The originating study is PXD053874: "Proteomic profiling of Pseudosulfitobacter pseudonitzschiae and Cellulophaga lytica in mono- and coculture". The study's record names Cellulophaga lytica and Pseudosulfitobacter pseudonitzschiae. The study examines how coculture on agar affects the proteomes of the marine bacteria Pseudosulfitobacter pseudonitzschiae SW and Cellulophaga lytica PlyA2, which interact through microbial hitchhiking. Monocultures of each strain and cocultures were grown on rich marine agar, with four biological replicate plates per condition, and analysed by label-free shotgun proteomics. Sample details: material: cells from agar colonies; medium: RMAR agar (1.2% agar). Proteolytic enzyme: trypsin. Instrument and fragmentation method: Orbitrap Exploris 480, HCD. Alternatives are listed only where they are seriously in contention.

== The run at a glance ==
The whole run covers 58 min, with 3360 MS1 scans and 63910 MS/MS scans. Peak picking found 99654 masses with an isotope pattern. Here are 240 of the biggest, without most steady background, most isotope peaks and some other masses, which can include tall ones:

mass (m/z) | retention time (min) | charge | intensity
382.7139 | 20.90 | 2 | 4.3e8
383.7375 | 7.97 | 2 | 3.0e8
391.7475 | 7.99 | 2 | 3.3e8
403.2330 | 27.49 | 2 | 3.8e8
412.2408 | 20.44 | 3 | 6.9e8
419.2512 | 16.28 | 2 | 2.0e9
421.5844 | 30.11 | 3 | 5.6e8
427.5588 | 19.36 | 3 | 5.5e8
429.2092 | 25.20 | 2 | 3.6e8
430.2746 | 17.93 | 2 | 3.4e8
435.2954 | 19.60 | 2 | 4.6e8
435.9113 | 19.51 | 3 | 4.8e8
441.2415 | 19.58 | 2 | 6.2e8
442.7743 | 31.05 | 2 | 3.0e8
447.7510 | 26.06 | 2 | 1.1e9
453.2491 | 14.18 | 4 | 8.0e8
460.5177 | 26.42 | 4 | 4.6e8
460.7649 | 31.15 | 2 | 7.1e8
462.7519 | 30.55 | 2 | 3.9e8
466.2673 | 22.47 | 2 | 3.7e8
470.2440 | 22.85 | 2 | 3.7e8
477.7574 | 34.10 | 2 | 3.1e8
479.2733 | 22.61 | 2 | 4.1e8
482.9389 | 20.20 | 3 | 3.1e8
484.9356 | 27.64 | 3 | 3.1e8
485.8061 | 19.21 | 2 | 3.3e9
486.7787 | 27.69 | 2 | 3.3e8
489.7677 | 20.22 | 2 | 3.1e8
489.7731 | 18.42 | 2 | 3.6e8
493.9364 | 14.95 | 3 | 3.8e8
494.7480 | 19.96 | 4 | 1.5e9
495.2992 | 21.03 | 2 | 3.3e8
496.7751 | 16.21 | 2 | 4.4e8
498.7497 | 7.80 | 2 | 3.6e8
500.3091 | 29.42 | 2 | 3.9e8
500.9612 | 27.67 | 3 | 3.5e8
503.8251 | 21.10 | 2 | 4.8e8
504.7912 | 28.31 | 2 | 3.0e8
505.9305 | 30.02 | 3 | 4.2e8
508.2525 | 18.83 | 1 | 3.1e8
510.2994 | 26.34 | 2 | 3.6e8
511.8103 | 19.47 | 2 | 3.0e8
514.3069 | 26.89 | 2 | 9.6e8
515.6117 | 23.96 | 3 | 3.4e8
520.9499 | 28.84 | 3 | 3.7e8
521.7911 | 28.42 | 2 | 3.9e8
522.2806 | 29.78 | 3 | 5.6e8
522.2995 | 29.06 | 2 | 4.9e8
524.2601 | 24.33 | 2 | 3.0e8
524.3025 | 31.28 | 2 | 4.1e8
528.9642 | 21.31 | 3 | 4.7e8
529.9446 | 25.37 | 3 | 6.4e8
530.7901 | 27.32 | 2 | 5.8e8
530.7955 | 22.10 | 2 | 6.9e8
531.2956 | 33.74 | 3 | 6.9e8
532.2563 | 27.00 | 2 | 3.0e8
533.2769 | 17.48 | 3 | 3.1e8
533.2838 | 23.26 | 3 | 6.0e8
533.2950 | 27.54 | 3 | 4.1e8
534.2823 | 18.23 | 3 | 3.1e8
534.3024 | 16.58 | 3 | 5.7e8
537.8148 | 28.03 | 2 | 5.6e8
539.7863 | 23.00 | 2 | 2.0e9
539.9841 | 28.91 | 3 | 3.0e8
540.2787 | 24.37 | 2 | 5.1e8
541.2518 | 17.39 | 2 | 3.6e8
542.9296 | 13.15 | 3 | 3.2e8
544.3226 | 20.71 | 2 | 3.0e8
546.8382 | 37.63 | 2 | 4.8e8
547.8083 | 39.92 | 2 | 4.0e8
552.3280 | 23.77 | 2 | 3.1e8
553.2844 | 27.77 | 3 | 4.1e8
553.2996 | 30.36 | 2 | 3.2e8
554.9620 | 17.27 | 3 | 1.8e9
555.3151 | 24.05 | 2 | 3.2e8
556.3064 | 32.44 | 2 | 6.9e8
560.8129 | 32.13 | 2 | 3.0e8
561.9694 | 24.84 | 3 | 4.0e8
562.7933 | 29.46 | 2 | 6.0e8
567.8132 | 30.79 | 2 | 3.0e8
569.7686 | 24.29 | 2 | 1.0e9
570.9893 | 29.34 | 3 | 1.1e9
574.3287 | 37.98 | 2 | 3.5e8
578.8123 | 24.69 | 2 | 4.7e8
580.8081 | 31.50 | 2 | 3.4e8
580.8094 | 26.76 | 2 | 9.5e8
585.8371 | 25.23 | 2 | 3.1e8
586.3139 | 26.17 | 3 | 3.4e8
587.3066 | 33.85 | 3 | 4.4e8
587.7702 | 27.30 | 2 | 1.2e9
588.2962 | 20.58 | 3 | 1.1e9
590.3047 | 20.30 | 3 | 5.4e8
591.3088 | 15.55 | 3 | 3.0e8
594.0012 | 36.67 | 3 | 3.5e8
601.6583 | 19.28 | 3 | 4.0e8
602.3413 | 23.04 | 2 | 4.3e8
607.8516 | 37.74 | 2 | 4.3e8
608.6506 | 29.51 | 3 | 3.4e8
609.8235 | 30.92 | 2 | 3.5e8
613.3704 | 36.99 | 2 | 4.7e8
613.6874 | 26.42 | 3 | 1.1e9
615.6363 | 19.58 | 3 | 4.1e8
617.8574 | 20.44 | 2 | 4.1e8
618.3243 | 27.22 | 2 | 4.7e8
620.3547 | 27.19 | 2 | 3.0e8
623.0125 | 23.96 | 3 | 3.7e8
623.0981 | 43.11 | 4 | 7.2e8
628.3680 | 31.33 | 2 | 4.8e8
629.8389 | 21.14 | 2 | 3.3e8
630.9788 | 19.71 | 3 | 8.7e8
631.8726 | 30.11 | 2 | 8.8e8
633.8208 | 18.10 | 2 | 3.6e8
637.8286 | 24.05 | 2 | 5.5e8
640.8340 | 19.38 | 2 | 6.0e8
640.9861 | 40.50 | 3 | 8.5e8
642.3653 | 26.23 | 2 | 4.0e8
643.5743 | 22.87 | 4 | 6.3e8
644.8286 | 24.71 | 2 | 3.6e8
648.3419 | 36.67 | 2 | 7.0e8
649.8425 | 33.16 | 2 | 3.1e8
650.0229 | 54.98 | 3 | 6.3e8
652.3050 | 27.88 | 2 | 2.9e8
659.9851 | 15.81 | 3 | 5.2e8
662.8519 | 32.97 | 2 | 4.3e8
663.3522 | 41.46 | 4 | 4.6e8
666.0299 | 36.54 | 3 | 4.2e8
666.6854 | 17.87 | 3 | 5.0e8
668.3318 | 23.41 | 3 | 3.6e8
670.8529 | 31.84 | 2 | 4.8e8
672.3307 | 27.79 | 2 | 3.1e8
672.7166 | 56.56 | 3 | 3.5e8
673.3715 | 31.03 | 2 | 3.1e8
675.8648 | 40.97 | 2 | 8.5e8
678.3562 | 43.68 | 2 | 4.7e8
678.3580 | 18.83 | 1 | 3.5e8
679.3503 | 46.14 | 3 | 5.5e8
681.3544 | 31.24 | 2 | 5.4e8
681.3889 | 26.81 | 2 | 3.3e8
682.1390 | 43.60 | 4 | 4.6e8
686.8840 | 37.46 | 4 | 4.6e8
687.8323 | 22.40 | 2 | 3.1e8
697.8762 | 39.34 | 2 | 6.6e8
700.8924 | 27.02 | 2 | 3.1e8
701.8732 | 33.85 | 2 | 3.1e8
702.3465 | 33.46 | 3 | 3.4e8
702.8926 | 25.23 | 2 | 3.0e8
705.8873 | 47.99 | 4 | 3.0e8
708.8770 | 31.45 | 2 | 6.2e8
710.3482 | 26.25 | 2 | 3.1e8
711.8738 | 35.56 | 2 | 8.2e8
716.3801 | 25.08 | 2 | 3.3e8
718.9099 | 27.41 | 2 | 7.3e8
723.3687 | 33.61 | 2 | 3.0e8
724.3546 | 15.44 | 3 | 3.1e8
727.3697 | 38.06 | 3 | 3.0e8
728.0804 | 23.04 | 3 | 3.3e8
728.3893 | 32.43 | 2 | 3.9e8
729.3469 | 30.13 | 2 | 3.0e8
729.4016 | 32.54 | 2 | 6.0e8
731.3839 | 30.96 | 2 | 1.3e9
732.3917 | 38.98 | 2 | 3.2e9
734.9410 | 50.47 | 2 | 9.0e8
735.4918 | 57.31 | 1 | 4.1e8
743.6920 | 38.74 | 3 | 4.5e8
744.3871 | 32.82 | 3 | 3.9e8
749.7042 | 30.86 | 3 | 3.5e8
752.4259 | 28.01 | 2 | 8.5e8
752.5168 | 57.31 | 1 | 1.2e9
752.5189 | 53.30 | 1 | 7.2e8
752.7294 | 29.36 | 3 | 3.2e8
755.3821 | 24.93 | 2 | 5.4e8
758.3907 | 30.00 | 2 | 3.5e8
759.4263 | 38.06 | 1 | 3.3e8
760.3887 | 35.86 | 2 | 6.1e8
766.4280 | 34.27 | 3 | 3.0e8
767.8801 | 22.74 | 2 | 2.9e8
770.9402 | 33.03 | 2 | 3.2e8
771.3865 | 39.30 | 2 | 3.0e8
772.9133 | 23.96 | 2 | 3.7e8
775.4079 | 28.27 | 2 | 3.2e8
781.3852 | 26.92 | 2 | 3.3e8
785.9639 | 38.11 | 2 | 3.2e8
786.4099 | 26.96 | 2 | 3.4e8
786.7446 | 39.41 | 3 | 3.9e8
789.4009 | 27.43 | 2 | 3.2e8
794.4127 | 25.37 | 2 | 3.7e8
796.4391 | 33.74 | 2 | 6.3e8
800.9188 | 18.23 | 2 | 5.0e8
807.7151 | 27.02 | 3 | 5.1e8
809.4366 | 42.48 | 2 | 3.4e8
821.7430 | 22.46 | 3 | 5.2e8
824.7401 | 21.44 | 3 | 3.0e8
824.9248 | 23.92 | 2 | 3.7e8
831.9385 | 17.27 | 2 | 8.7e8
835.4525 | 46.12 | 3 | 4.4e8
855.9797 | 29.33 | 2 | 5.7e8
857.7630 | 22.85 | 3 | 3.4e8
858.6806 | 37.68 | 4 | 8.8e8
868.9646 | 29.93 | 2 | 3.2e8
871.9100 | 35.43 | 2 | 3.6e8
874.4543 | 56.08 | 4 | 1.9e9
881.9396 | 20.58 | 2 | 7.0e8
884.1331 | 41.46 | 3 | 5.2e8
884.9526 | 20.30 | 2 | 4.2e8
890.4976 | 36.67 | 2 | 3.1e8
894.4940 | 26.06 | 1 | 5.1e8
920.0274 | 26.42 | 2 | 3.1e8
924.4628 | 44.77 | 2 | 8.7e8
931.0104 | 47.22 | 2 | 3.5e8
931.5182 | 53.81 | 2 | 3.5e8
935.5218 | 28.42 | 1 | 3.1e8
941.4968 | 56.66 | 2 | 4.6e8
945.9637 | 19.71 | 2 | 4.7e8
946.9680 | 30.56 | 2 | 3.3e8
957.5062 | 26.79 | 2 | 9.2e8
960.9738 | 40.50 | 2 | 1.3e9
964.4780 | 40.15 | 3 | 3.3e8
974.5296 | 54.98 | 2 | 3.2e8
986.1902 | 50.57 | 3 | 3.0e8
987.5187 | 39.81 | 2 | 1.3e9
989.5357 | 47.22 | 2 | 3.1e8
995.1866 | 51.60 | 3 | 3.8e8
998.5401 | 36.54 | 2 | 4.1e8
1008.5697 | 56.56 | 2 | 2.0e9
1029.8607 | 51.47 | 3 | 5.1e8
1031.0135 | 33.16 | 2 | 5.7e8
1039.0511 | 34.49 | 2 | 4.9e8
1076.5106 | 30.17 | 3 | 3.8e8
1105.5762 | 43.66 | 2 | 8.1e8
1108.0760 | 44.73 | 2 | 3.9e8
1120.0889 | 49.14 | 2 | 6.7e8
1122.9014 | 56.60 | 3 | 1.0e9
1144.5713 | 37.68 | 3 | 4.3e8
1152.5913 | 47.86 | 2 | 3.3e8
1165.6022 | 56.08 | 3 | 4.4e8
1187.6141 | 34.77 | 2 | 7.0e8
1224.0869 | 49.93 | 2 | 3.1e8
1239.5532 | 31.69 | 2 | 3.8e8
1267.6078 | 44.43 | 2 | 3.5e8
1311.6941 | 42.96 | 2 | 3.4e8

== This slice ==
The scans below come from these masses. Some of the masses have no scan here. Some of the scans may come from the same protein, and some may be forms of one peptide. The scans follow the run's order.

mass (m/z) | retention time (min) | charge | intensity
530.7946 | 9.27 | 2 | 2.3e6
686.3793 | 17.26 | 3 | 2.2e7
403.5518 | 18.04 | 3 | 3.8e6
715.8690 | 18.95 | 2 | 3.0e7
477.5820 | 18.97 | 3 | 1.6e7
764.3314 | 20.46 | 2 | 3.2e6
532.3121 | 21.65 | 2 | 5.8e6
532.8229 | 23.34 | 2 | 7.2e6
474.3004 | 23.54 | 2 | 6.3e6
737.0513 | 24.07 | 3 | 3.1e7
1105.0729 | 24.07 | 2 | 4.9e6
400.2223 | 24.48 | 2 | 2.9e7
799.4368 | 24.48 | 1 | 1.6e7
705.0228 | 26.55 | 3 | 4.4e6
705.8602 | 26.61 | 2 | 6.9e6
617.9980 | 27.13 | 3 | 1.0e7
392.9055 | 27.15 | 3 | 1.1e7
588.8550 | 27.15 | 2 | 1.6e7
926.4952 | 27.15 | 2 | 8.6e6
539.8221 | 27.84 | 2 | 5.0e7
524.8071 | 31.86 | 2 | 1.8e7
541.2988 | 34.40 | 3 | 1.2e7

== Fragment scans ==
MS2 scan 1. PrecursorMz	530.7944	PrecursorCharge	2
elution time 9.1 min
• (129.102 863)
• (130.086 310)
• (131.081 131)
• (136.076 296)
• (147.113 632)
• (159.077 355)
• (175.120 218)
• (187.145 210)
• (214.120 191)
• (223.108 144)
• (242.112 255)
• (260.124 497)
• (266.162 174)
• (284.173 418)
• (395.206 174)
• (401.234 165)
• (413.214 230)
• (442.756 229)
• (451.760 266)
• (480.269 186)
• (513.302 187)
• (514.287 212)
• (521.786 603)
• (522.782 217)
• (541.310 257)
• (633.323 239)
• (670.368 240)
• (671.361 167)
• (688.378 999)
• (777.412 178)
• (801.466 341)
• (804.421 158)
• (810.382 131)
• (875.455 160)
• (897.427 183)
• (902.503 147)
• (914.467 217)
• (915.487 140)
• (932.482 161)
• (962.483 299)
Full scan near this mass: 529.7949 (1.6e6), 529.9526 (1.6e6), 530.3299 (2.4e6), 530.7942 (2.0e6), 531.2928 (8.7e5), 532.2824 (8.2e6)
Fragment matches: y1-H2O = 129.102 | y1-NH3 = 130.086 | a2 = 131.081 | y1 = 147.113 | b2 = 159.077 | b3-H2O = 242.112 | b3 = 260.124 | y2-H2O = 266.162 | y2 = 284.173 | y3-H2O = 395.206 | y6 2+ = 401.234 | y3 = 413.214 | y7-H2O 2+ = 442.756 | y7 2+ = 451.760 | y8 2+ = 480.269 | p-H2O 2+ = 521.786 | y4 = 541.310 | y5-H2O = 670.368 | y5 = 688.378 | b7 = 777.412 | y6 = 801.466 | y7 = 902.503 | b8 = 914.467
Best hit: TGTIFKEHK - firm
Source protein: Glutamine cyclotransferase (Celly_2663, F0R9Y5)

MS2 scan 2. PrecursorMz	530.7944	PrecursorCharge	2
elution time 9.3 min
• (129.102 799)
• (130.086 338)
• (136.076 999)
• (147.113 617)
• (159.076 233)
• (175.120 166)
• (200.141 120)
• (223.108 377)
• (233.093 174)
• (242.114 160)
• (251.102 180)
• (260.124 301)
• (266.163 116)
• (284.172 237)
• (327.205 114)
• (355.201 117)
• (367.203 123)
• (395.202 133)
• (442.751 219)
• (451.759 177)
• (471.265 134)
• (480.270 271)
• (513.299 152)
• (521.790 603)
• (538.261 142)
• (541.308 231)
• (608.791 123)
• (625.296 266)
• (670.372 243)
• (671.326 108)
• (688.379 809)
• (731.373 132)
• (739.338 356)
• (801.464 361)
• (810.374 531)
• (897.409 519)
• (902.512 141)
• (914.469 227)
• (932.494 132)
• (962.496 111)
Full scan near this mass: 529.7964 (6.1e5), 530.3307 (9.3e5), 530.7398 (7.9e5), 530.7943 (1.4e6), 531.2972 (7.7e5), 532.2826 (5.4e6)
The same precursor as scan 1 and at about the same time. The peaks in common include scan 1's y1, y2, y4, y5, y6, y7, y7 2+ and y8 2+.
Fragment matches: y1-H2O = 129.102 | y1-NH3 = 130.086 | y1 = 147.113 | b2 = 159.076 | b3-H2O = 242.114 | b3 = 260.124 | y2-H2O = 266.163 | y2 = 284.172 | b4-H2O = 355.201 | y3-H2O = 395.202 | y7-H2O 2+ = 442.751 | y7 2+ = 451.759 | y8-H2O 2+ = 471.265 | y8 2+ = 480.270 | p-H2O 2+ = 521.790 | y4 = 541.308 | y5-H2O = 670.372 | y5 = 688.379 | y6 = 801.464 | y7 = 902.512 | b8 = 914.469
Best hit: TGTIFKEHK - firm
Source protein: Glutamine cyclotransferase (Celly_2663, F0R9Y5)

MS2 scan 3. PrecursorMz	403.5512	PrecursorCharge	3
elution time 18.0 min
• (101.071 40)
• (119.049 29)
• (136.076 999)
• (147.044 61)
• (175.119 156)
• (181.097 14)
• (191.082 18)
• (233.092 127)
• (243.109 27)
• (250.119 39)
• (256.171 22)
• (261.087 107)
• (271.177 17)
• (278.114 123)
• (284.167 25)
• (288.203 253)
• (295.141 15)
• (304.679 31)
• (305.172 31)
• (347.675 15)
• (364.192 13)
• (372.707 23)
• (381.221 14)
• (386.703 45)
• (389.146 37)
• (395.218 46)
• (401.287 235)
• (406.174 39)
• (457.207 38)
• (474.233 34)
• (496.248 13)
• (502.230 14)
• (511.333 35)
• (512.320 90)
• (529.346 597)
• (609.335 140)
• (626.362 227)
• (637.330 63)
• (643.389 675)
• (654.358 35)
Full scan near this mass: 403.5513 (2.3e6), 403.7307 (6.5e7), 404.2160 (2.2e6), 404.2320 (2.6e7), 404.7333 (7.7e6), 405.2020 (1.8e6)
Fragment matches: no ion series assigned
Best hit: none found

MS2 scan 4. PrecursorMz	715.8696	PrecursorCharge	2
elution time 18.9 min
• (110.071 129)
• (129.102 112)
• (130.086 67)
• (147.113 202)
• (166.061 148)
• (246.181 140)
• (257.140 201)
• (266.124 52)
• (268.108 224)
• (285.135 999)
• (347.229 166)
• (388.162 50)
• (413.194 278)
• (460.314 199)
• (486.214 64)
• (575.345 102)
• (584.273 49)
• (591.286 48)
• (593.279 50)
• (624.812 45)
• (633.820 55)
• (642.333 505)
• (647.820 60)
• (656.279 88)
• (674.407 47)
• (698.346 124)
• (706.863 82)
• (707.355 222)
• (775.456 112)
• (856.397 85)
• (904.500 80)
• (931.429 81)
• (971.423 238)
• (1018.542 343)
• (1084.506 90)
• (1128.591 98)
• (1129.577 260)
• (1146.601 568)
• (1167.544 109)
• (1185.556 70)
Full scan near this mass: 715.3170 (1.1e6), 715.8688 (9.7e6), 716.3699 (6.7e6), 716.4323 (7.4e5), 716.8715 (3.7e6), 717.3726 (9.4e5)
Fragment matches: immonium H = 110.071 | y1-H2O = 129.102 | y1-NH3 = 130.086 | y1 = 147.113 | y2 = 246.181 | a2 = 257.140 | internal-HQ = 266.124 | b2 = 285.135 | y3 = 347.229 | b3 = 413.194 | y4 = 460.314 | b8 2+ = 486.214 | y5 = 575.345 | b10-H2O 2+ = 584.273 | b10 2+ = 593.279 | y11 2+ = 642.333 | b5 = 656.279 | y6 = 674.407 | p-H2O 2+ = 706.863 | p-NH3 2+ = 707.355 | y7 = 775.456 | b7 = 856.397 | y8 = 904.500 | b8 = 971.423 | y9 = 1018.542 | b9 = 1084.506 | y10-H2O = 1128.591 | y10-NH3 = 1129.577 | y10 = 1146.601 | b10-H2O = 1167.544 | b10 = 1185.556
Best hit: FHQNETVDITVK - firm
Source protein: Glutamine cyclotransferase (Celly_2663, F0R9Y5)

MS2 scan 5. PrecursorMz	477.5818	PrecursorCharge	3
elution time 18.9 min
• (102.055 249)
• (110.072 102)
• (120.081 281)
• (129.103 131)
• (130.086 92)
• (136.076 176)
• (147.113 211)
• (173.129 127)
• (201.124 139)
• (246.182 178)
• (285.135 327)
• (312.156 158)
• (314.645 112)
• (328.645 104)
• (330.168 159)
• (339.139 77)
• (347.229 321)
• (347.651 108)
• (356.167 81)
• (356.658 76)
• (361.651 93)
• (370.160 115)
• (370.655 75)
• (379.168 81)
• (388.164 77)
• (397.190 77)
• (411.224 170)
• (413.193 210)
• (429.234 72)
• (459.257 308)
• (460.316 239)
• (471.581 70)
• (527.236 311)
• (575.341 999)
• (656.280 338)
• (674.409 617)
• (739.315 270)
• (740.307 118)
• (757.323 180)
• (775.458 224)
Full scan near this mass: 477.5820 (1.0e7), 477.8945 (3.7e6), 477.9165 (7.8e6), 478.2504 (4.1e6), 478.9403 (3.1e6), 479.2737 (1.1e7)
The same neutral mass as scan 4, at another charge and at about the same time. Recurring here: scan 4's b5, y1, y2, y3, y4, y5, y6 and y7.
Fragment matches: immonium E = 102.055 | immonium H = 110.072 | immonium F = 120.081 | y1-H2O = 129.103 | y1-NH3 = 130.086 | y1 = 147.113 | internal-TV-CO = 173.129 | internal-TV = 201.124 | y2 = 246.182 | b2 = 285.135 | internal-ETV-H2O = 312.156 | b5 2+ = 328.645 | internal-ETV = 330.168 | y3 = 347.229 | b6-H2O 2+ = 370.160 | b6-NH3 2+ = 370.655 | b6 2+ = 379.168 | b3 = 413.193 | internal-TVDI = 429.234 | y4 = 460.316 | p-H2O 3+ = 471.581 | b4 = 527.236 | y5 = 575.341 | b5 = 656.280 | y6 = 674.409 | b6-H2O = 739.315 | b6-NH3 = 740.307 | b6 = 757.323 | y7 = 775.458
Best hit: FHQNETVDITVK - firm
Source protein: Glutamine cyclotransferase (Celly_2663, F0R9Y5)

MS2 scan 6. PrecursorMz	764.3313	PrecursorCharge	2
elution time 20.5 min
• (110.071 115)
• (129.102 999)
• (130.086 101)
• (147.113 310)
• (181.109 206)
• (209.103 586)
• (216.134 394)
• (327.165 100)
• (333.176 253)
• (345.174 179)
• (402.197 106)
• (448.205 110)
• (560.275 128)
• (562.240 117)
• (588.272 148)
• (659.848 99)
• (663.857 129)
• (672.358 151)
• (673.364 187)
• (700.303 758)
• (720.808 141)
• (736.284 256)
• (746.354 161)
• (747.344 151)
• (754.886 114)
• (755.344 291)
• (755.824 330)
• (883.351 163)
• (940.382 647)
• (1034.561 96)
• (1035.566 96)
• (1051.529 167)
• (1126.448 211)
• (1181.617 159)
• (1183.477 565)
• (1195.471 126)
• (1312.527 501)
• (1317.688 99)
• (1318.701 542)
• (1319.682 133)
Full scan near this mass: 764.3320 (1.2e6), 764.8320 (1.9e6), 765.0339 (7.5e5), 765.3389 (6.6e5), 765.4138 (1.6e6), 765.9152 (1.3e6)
Fragment matches: y1-H2O = 129.102 | y1-NH3 = 130.086 | y1 = 147.113 | b2 = 216.134 | b3-H2O = 327.165 | y3 = 333.176 | b3 = 345.174 | b4 = 402.197 | y4 = 448.205 | a5 = 560.275 | y5 = 562.240 | b5 = 588.272 | y12 2+ = 720.808 | y6 = 736.284 | p-NH3 2+ = 755.824 | y7 = 883.351 | y8 = 940.382 | y9 = 1126.448 | y10 = 1183.477 | b10 = 1195.471 | y11 = 1312.527
Best hit: SKEGWGFC[+71.0371]NDGEK - good
Source protein: Glutamine cyclotransferase (Celly_2663, F0R9Y5)

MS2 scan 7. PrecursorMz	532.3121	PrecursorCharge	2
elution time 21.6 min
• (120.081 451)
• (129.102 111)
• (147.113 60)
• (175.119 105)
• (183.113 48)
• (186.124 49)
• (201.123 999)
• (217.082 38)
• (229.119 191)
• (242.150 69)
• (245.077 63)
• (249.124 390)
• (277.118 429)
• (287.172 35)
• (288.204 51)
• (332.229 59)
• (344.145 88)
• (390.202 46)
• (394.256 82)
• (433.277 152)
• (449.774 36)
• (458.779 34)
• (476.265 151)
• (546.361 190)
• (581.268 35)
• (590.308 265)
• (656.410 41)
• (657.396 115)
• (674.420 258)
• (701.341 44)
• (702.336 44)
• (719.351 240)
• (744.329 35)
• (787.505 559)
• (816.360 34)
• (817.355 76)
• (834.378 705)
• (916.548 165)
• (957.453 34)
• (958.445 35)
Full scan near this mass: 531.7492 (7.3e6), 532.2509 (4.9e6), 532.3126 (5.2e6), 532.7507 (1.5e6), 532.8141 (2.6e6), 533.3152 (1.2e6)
Fragment matches: immonium F = 120.081 | y1-H2O = 129.102 | y1 = 147.113 | internal-GK = 186.124 | internal-IQ = 242.150 | a2 = 249.124 | b2 = 277.118 | internal-TGK = 287.172 | y3 = 332.229 | b3 = 390.202 | y7 2+ = 394.256 | y4 = 433.277 | y8-H2O 2+ = 449.774 | y8 2+ = 458.779 | y5 = 546.361 | y6-H2O = 656.410 | y6-NH3 = 657.396 | y6 = 674.420 | y7 = 787.505 | y8 = 916.548
Best hit: FEIQITGKK - firm
Source protein: Glutamine cyclotransferase (Celly_2663, F0R9Y5)

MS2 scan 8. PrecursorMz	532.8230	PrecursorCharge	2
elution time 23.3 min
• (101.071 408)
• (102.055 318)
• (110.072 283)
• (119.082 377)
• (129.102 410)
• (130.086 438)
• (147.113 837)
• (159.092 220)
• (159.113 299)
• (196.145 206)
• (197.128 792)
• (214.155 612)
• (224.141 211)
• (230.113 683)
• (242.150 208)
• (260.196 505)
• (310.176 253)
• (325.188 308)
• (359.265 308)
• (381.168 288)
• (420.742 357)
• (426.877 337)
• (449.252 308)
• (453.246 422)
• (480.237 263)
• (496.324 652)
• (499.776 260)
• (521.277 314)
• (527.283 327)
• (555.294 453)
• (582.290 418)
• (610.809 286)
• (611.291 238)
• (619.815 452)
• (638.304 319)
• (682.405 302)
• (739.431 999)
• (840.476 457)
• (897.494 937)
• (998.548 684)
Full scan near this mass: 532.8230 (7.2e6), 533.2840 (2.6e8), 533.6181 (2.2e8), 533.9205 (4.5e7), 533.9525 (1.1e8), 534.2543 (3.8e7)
Fragment matches: y1-H2O = 129.102 | y1-NH3 = 130.086 | y1 = 147.113 | a2 = 159.113 | y2 = 310.176
Best hit: SVLVKLDYK - good
Source protein: Glutamine cyclotransferase (Celly_2663, F0R9Y5)
Likely also present: QLTQETGTGWHVIK (3+), giving b2 = 242.150 | y2 = 260.196 | y3 = 359.265 | y4 = 496.324 | y5 = 682.405 | y7 = 840.476 | y8 = 897.494 | y9 = 998.548

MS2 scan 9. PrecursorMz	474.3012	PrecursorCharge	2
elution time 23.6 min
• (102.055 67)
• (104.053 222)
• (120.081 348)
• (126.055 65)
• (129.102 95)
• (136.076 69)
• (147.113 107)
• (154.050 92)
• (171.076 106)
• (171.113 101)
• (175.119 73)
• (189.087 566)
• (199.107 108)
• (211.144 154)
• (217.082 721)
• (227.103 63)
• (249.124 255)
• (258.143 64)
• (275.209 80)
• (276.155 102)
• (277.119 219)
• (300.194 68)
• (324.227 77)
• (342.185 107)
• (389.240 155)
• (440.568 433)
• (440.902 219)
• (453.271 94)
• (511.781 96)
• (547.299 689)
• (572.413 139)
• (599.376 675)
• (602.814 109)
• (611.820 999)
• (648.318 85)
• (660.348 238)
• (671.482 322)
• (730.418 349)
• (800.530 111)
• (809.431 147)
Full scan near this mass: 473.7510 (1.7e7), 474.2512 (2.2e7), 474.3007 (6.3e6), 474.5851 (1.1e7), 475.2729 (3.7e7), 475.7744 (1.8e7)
Fragment matches: immonium E = 102.055 | immonium F = 120.081 | y1-H2O = 129.102 | y1 = 147.113 | a2 = 249.124 | y2 = 275.209 | b2 = 277.119 | y5 = 572.413 | y6 = 671.482 | y7 = 800.530
Best hit: FEVALIKK - fair
Source protein: Glutamine cyclotransferase (Celly_2663, F0R9Y5), if the peptide is right

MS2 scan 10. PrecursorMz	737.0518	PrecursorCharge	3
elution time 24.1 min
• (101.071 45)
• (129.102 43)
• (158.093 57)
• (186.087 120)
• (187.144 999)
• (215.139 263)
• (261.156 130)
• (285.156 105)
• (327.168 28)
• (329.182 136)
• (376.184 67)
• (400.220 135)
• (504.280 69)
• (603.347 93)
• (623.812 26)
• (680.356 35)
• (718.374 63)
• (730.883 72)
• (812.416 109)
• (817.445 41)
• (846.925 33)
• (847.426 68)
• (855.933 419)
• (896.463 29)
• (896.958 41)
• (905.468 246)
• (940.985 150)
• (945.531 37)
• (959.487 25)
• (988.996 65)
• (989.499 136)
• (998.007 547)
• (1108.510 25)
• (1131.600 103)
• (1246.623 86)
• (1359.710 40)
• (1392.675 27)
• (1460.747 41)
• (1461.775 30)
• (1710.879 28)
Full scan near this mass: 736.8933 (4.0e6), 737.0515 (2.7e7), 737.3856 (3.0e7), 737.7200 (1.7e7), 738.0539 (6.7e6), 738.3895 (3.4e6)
Fragment matches: y1-H2O = 129.102 | internal-NA-CO = 158.093 | internal-NA = 186.087 | a2 = 187.144 | b2 = 215.139 | y2 = 261.156 | internal-NAV = 285.156 | b3 = 329.182 | y3 = 376.184 | b4 = 400.220 | y4 = 504.280 | y5 = 603.347 | y11 2+ = 623.812 | y12 2+ = 680.356 | y6 = 718.374 | y13 2+ = 730.883 | y14 2+ = 812.416 | y7 = 817.445 | y15-H2O 2+ = 846.925 | y15-NH3 2+ = 847.426 | y15 2+ = 855.933 | y16-H2O 2+ = 896.463 | y16-NH3 2+ = 896.958 | y16 2+ = 905.468 | y17 2+ = 940.985 | y8 = 945.531 | y18-H2O 2+ = 988.996 | y18-NH3 2+ = 989.499 | y18 2+ = 998.007 | y10 = 1131.600 | y11 = 1246.623 | y12 = 1359.710 | y13 = 1460.747
Best hit: TINAVSYTLDGEKVDVKDNK - firm
Source protein: Glutamine cyclotransferase (Celly_2663, F0R9Y5)

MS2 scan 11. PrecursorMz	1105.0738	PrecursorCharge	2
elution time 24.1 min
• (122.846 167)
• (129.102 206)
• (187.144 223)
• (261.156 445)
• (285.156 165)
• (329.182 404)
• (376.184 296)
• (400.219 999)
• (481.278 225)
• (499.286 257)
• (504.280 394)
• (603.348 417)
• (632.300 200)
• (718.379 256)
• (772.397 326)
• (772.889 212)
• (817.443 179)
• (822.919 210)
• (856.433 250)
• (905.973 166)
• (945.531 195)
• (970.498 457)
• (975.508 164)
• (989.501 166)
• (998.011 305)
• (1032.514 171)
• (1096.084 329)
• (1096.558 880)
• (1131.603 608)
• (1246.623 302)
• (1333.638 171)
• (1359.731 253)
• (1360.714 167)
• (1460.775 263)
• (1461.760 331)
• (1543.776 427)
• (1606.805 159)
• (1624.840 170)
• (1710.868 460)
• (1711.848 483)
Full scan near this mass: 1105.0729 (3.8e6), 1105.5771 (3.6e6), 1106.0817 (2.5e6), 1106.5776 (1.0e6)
The same neutral mass as scan 10, in a different charge state and at about the same time. Shared peaks include that scan's y6, y7, y8, y10, y11, y12, y13 and y18 2+.
Fragment matches: y1-H2O = 129.102 | a2 = 187.144 | y2 = 261.156 | internal-NAV = 285.156 | b3 = 329.182 | y3 = 376.184 | b4 = 400.219 | b5-H2O = 481.278 | b5 = 499.286 | y4 = 504.280 | y5 = 603.348 | y6 = 718.379 | y7 = 817.443 | y8 = 945.531 | y18-NH3 2+ = 989.501 | y18 2+ = 998.011 | p-H2O 2+ = 1096.084 | p-NH3 2+ = 1096.558 | y10 = 1131.603 | y11 = 1246.623 | y12 = 1359.731 | y13 = 1460.775 | b15 = 1606.805 | y15 = 1710.868
Best hit: TINAVSYTLDGEKVDVKDNK - firm
Source protein: Glutamine cyclotransferase (Celly_2663, F0R9Y5)

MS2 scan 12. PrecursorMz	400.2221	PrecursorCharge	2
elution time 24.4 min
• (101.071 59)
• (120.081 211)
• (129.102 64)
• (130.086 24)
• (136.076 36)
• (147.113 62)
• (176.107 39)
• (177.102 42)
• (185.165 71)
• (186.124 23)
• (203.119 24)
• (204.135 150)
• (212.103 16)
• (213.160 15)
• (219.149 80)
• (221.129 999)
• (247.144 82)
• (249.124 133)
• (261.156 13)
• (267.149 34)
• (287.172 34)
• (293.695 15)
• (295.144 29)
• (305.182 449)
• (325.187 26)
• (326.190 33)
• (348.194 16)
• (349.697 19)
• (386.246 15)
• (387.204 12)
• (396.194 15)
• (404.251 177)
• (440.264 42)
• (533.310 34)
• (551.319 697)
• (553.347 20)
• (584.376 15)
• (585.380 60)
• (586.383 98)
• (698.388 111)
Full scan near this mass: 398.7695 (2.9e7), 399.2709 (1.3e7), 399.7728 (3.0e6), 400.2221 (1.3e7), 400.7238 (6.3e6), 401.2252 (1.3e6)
Fragment matches: immonium F = 120.081 | y1-H2O = 129.102 | y1-NH3 = 130.086 | y1 = 147.113 | y2-H2O = 186.124 | y2 = 204.135 | internal-FV-CO = 219.149 | a2 = 221.129 | internal-FV = 247.144 | b2 = 249.124 | internal-FF-CO = 267.149 | y3-H2O = 287.172 | internal-FF = 295.144 | y3 = 305.182 | internal-FVT = 348.194 | y6 2+ = 349.697 | b3 = 396.194 | y4 = 404.251 | y5-H2O = 533.310 | y5 = 551.319 | y6 = 698.388
Best hit: TFFVTGK - firm
Source protein: Glutamine cyclotransferase (Celly_2663, F0R9Y5)

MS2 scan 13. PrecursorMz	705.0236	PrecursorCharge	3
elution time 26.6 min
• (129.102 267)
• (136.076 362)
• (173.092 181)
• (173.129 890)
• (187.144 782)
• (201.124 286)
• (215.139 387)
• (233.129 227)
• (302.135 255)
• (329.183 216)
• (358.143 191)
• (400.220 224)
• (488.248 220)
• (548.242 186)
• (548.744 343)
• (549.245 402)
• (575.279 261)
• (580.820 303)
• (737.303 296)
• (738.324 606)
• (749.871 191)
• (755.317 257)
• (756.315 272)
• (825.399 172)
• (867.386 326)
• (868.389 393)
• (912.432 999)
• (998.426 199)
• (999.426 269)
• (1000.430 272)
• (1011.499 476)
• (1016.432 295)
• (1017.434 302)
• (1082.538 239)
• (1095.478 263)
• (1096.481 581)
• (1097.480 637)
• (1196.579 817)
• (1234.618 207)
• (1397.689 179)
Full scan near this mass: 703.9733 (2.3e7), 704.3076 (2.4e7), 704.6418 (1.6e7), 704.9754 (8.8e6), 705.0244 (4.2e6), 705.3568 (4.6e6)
Fragment matches: y1-H2O = 129.102 | immonium Y = 136.076 | a2 = 173.129 | b2 = 201.124 | y13 2+ = 749.871 | y11 = 1234.618 | y12 = 1397.689
Best hit: TVTAEITYDDDTVVEVSKK - tentative
Source protein: Glutamine cyclotransferase (Celly_2663, F0R9Y5), if the peptide is right
Likely also present: TINAVSYTLDGEK (2+), giving b2 = 215.139 | b3 = 329.183 | b4 = 400.220 | y7 = 825.399 | y8 = 912.432 | y9 = 1011.499 | y10 = 1082.538 | y11 = 1196.579

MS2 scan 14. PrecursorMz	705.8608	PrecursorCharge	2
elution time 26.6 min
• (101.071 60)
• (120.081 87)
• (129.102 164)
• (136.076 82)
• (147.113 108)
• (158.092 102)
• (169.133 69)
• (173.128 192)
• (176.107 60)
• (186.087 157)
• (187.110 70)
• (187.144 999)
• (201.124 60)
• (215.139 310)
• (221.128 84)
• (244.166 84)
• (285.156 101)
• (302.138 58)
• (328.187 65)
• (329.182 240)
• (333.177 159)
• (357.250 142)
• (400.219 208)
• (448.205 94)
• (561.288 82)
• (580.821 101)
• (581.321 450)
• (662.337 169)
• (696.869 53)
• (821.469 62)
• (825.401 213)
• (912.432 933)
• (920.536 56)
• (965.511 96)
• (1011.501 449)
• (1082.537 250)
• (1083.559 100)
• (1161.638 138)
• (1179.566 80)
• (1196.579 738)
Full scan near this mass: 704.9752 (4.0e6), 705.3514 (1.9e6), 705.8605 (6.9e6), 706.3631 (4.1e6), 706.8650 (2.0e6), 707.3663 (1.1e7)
Compared with scan 11, the neutral mass is about 798.43 Da lighter. Shared peaks include that scan's b3 and b4. Moved by the same mass: scan 11's y10 to 333.177 (y3 here), y11 to 448.205 (y4 here), y13 to 662.337 (y6 here), y15 to 912.432 (y8 here).
Fragment matches: y1-H2O = 129.102 | immonium Y = 136.076 | y1 = 147.113 | internal-NA-CO = 158.092 | internal-NA = 186.087 | internal-VS = 187.110 | a2 = 187.144 | b2 = 215.139 | internal-NAV = 285.156 | b3 = 329.182 | y3 = 333.177 | b4 = 400.219 | y4 = 448.205 | y5 = 561.288 | y6 = 662.337 | y7 = 825.401 | y8 = 912.432 | y9 = 1011.501 | y10 = 1082.537 | y11 = 1196.579
Best hit: TINAVSYTLDGEK - firm
Source protein: Glutamine cyclotransferase (Celly_2663, F0R9Y5)

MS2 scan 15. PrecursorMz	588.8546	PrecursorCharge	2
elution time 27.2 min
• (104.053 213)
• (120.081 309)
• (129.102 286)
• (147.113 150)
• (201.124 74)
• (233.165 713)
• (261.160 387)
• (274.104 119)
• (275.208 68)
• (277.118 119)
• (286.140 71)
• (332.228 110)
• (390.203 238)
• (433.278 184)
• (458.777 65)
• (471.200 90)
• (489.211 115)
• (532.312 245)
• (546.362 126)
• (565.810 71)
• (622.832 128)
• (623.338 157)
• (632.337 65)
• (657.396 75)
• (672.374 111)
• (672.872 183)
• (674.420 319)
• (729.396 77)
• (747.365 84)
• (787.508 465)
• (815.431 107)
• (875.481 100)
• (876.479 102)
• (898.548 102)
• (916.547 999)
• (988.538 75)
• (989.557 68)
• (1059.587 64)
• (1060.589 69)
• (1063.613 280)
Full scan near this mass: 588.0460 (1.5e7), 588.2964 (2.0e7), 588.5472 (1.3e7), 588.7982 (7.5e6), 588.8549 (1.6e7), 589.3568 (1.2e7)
Compared with scan 7, this peptide measures about 113.09 Da heavier. Recurring here: that scan's y1, y3, y4, y5, y6, y7, y8 and y8 2+. Shifted by that mass: scan 7's b2 to 390.203 (b3 here).
Fragment matches: immonium F = 120.081 | y1-H2O = 129.102 | y1 = 147.113 | a2 = 233.165 | b2 = 261.160 | y2 = 275.208 | internal-FE = 277.118 | y3 = 332.228 | b3 = 390.203 | y4 = 433.278 | y8 2+ = 458.777 | y9 2+ = 532.312 | y5 = 546.362 | y6-NH3 = 657.396 | y6 = 674.420 | y7 = 787.508 | y8 = 916.547 | y9 = 1063.613
Best hit: LFEIQITGKK - firm
Source protein: Glutamine cyclotransferase (Celly_2663, F0R9Y5)
Likely also present: QAMTGMTGDIVNAAIKDNNEKK (4+), giving b5 = 489.211 | y5 = 632.337 | y6 = 747.365 | y8 = 988.538 | y9 = 1059.587

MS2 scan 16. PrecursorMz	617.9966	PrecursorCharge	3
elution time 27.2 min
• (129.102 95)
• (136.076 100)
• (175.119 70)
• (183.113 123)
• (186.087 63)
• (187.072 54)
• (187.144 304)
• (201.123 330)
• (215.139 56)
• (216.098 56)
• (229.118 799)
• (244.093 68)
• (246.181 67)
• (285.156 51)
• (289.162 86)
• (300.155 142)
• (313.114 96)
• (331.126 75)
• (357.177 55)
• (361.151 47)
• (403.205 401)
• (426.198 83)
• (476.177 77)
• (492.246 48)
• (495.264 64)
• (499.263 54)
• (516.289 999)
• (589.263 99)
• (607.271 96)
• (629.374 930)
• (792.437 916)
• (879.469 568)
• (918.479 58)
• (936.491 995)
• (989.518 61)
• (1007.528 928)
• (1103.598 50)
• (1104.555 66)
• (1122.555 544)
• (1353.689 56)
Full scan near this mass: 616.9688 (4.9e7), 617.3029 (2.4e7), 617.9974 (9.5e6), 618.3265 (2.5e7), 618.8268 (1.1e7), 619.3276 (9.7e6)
Against scan 11, this peptide measures about 357.17 Da lighter. Moved by the same mass: that scan's y5 to 246.181 (y2 here), y13 to 1103.598 (y10 here), y15 to 1353.689 (y12 here).
Fragment matches: y1-H2O = 129.102 | immonium Y = 136.076 | a2 = 187.144 | b2 = 215.139 | y2 = 246.181 | y10 = 1103.598 | y12 = 1353.689
Best hit: TINAVSYTLDGEKVDVK - good
Source protein: Glutamine cyclotransferase (Celly_2663, F0R9Y5)
Likely also present: LDAGSYILNNR (2+), giving y1 = 175.119 | b2 = 229.118 | y2 = 289.162 | b3 = 300.155 | b4 = 357.177 | y3 = 403.205 | y4 = 516.289 | b6 = 607.271 | y5 = 629.374 | y6 = 792.437 | y7 = 879.469 | y8 = 936.491 | y9 = 1007.528 | y10 = 1122.555

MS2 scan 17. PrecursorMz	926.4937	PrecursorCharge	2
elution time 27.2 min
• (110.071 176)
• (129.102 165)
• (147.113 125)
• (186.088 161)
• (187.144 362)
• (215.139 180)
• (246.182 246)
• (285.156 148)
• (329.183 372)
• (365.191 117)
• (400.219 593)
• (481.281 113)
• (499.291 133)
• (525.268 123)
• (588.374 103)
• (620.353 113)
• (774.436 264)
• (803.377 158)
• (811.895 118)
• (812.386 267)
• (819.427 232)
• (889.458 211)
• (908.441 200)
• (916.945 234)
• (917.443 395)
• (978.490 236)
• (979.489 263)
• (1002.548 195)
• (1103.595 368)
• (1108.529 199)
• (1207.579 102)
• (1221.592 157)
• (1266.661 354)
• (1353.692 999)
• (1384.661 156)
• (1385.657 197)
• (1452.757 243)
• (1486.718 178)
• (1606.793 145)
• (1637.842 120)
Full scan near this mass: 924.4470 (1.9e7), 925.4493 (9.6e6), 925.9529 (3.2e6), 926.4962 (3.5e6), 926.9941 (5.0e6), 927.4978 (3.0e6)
The same neutral mass as scan 16, in a different charge state and at about the same time. Shared peaks include scan 16's b2, y2, y10 and y12.
Fragment matches: y1-H2O = 129.102 | y1 = 147.113 | internal-NA = 186.088 | a2 = 187.144 | b2 = 215.139 | y2 = 246.182 | internal-NAV = 285.156 | b3 = 329.183 | b4 = 400.219 | b5-H2O = 481.281 | b5 = 499.291 | y5 = 588.374 | y7 = 774.436 | y15 2+ = 819.427 | y8 = 889.458 | y9 = 1002.548 | y10 = 1103.595 | y11 = 1266.661 | y12 = 1353.692 | y13 = 1452.757 | b15 = 1606.793 | y15 = 1637.842
Best hit: TINAVSYTLDGEKVDVK - firm
Source protein: Glutamine cyclotransferase (Celly_2663, F0R9Y5)

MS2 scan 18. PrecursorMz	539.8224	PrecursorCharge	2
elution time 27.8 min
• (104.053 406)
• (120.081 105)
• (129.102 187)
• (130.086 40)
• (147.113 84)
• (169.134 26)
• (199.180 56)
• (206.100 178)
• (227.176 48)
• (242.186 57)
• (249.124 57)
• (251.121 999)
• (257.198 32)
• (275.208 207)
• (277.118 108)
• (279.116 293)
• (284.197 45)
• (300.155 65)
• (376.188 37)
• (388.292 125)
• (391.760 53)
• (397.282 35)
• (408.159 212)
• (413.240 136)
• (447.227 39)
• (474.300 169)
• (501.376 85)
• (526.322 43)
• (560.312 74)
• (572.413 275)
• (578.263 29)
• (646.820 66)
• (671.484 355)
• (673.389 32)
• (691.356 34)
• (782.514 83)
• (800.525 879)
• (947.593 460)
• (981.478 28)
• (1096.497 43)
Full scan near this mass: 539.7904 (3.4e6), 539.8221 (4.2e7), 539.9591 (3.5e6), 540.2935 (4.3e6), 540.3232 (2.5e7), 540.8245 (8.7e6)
Fragment matches: immonium M = 104.053 | immonium F = 120.081 | y1-H2O = 129.102 | y1-NH3 = 130.086 | y1 = 147.113 | internal-LI-CO = 199.180 | internal-LI = 227.176 | internal-IK = 242.186 | internal-FE-CO = 249.124 | a2 = 251.121 | y2-H2O = 257.198 | y2 = 275.208 | internal-FE = 277.118 | b2 = 279.116 | internal-VAL = 284.197 | internal-EVA = 300.155 | internal-FEV = 376.188 | y3 = 388.292 | y7-H2O 2+ = 391.760 | internal-VALI = 397.282 | b3 = 408.159 | internal-EVAL = 413.240 | internal-FEVA = 447.227 | y8 2+ = 474.300 | y4 = 501.376 | y5 = 572.413 | b5 = 578.263 | y6 = 671.484 | b6 = 691.356 | y7-H2O = 782.514 | y7 = 800.525 | y8 = 947.593
Best hit: MFEVALIKK - firm
Source protein: Glutamine cyclotransferase (Celly_2663, F0R9Y5)

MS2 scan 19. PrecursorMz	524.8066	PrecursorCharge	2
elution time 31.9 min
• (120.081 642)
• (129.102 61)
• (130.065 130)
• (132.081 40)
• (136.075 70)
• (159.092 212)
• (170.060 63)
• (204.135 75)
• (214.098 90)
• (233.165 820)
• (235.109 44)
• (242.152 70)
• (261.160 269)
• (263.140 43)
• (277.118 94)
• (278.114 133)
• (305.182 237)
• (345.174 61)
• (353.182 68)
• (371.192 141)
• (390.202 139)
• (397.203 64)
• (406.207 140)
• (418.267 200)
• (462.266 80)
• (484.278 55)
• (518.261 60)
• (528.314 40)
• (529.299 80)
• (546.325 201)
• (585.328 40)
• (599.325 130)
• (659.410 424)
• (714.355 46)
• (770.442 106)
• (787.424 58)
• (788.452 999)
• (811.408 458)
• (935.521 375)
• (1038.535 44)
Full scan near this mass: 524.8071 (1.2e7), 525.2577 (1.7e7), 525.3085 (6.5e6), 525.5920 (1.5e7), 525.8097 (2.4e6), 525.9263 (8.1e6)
Compared with scan 15, this peptide measures about 128.10 Da lighter. Shared peaks include that scan's b2 and b3. Moved by the same mass: that scan's y3 to 204.135 (y2 here), y4 to 305.182 (y3 here), y5 to 418.267 (y4 here), y6 to 546.325 (y5 here), y7 to 659.410 (y6 here).
Fragment matches: immonium F = 120.081 | y1-H2O = 129.102 | y2 = 204.135 | a2 = 233.165 | internal-IQ = 242.152 | b2 = 261.160 | internal-FE = 277.118 | y3 = 305.182 | internal-EIQ-H2O = 353.182 | internal-EIQ = 371.192 | b3 = 390.202 | y4 = 418.267 | internal-EIQI = 484.278 | internal-FEIQ = 518.261 | y5-H2O = 528.314 | y5-NH3 = 529.299 | y5 = 546.325 | y6 = 659.410 | y7-H2O = 770.442 | y7 = 788.452 | y8 = 935.521
Best hit: LFEIQITGK - firm
Source protein: Glutamine cyclotransferase (Celly_2663, F0R9Y5)
Likely also present: WWYNIPDHTVSR (3+), giving y4 = 462.266 | y5 = 599.325 | y6 = 714.355 | y7 = 811.408 | y9 = 1038.535

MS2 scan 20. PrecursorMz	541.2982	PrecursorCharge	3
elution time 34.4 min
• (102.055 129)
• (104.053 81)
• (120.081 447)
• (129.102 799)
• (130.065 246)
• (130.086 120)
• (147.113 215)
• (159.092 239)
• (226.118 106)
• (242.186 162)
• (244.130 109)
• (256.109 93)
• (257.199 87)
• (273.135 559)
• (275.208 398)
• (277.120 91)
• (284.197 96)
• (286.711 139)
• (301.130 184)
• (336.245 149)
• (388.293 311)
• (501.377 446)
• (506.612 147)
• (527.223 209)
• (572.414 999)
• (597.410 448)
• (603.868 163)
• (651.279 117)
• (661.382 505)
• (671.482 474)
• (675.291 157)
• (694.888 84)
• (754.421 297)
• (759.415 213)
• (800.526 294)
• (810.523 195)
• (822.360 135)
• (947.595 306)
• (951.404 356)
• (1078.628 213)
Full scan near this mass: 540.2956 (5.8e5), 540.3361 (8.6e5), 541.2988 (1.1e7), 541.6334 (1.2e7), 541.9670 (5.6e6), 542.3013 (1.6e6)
Compared with scan 18, this peptide measures about 543.24 Da heavier. Recurring here: that scan's y1, y2, y3, y4, y5, y6, y7 and y8. Shifted by that mass: scan 18's b2 to 822.360 (b6 here), b3 to 951.404 (b7 here).
Fragment matches: immonium E = 102.055 | immonium M = 104.053 | immonium F = 120.081 | y1-H2O = 129.102 | y1-NH3 = 130.086 | y1 = 147.113 | immonium W = 159.092 | internal-IK = 242.186 | internal-DK = 244.130 | y2-H2O = 257.199 | a2 = 273.135 | y2 = 275.208 | internal-FE = 277.120 | internal-VAL = 284.197 | y5 2+ = 286.711 | b2 = 301.130 | y6 2+ = 336.245 | y3 = 388.293 | y4 = 501.377 | b4-NH3 = 527.223 | y5 = 572.414 | y10 2+ = 603.868 | y11 2+ = 661.382 | y6 = 671.482 | b5 = 675.291 | y12 2+ = 754.421 | y7 = 800.526 | b6 = 822.360 | y8 = 947.595 | b7 = 951.404 | y9 = 1078.628
Best hit: NWDKMFEVALIKK - firm
Source protein: Glutamine cyclotransferase (Celly_2663, F0R9Y5)

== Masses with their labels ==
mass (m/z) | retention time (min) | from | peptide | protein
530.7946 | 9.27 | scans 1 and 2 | TGTIFKEHK | Glutamine cyclotransferase (F0R9Y5)
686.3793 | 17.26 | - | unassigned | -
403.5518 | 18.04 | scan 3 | unassigned | -
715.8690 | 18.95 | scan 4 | FHQNETVDITVK | Glutamine cyclotransferase (F0R9Y5)
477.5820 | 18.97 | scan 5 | FHQNETVDITVK | Glutamine cyclotransferase (F0R9Y5)
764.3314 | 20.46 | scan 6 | SKEGWGFC[+71.0371]NDGEK | Glutamine cyclotransferase (F0R9Y5)
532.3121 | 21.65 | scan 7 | FEIQITGKK | Glutamine cyclotransferase (F0R9Y5)
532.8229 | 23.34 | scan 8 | SVLVKLDYK | Glutamine cyclotransferase (F0R9Y5)
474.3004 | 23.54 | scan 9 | FEVALIKK (uncertain) | Glutamine cyclotransferase (F0R9Y5), if the peptide is right
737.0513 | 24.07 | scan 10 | TINAVSYTLDGEKVDVKDNK | Glutamine cyclotransferase (F0R9Y5)
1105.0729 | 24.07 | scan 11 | TINAVSYTLDGEKVDVKDNK | Glutamine cyclotransferase (F0R9Y5)
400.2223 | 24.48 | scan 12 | TFFVTGK | Glutamine cyclotransferase (F0R9Y5)
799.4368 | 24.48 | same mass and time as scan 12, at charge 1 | TFFVTGK | Glutamine cyclotransferase (F0R9Y5)
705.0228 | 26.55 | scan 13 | TVTAEITYDDDTVVEVSKK (uncertain) | Glutamine cyclotransferase (F0R9Y5), if the peptide is right
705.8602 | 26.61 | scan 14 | TINAVSYTLDGEK | Glutamine cyclotransferase (F0R9Y5)
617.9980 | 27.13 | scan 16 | TINAVSYTLDGEKVDVK | Glutamine cyclotransferase (F0R9Y5)
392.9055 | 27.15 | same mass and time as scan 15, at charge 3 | LFEIQITGKK | Glutamine cyclotransferase (F0R9Y5)
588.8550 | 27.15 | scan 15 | LFEIQITGKK | Glutamine cyclotransferase (F0R9Y5)
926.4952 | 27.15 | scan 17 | TINAVSYTLDGEKVDVK | Glutamine cyclotransferase (F0R9Y5)
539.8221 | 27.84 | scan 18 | MFEVALIKK | Glutamine cyclotransferase (F0R9Y5)
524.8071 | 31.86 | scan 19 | LFEIQITGK | Glutamine cyclotransferase (F0R9Y5)
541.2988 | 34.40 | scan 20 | NWDKMFEVALIKK | Glutamine cyclotransferase (F0R9Y5)

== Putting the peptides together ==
- Scans 1, 2, 4, 5, 6, 7, 8, 10, 11, 12, 14, 15, 16, 17, 18, 19 and 20: 13 peptides of Glutamine cyclotransferase (Celly_2663, F0R9Y5). These scans cover residues 29-38, 41-52, 58-77, 155-172, 218-230 and 331-350 of its 350 residues. Scans 9 and 13 may belong here too.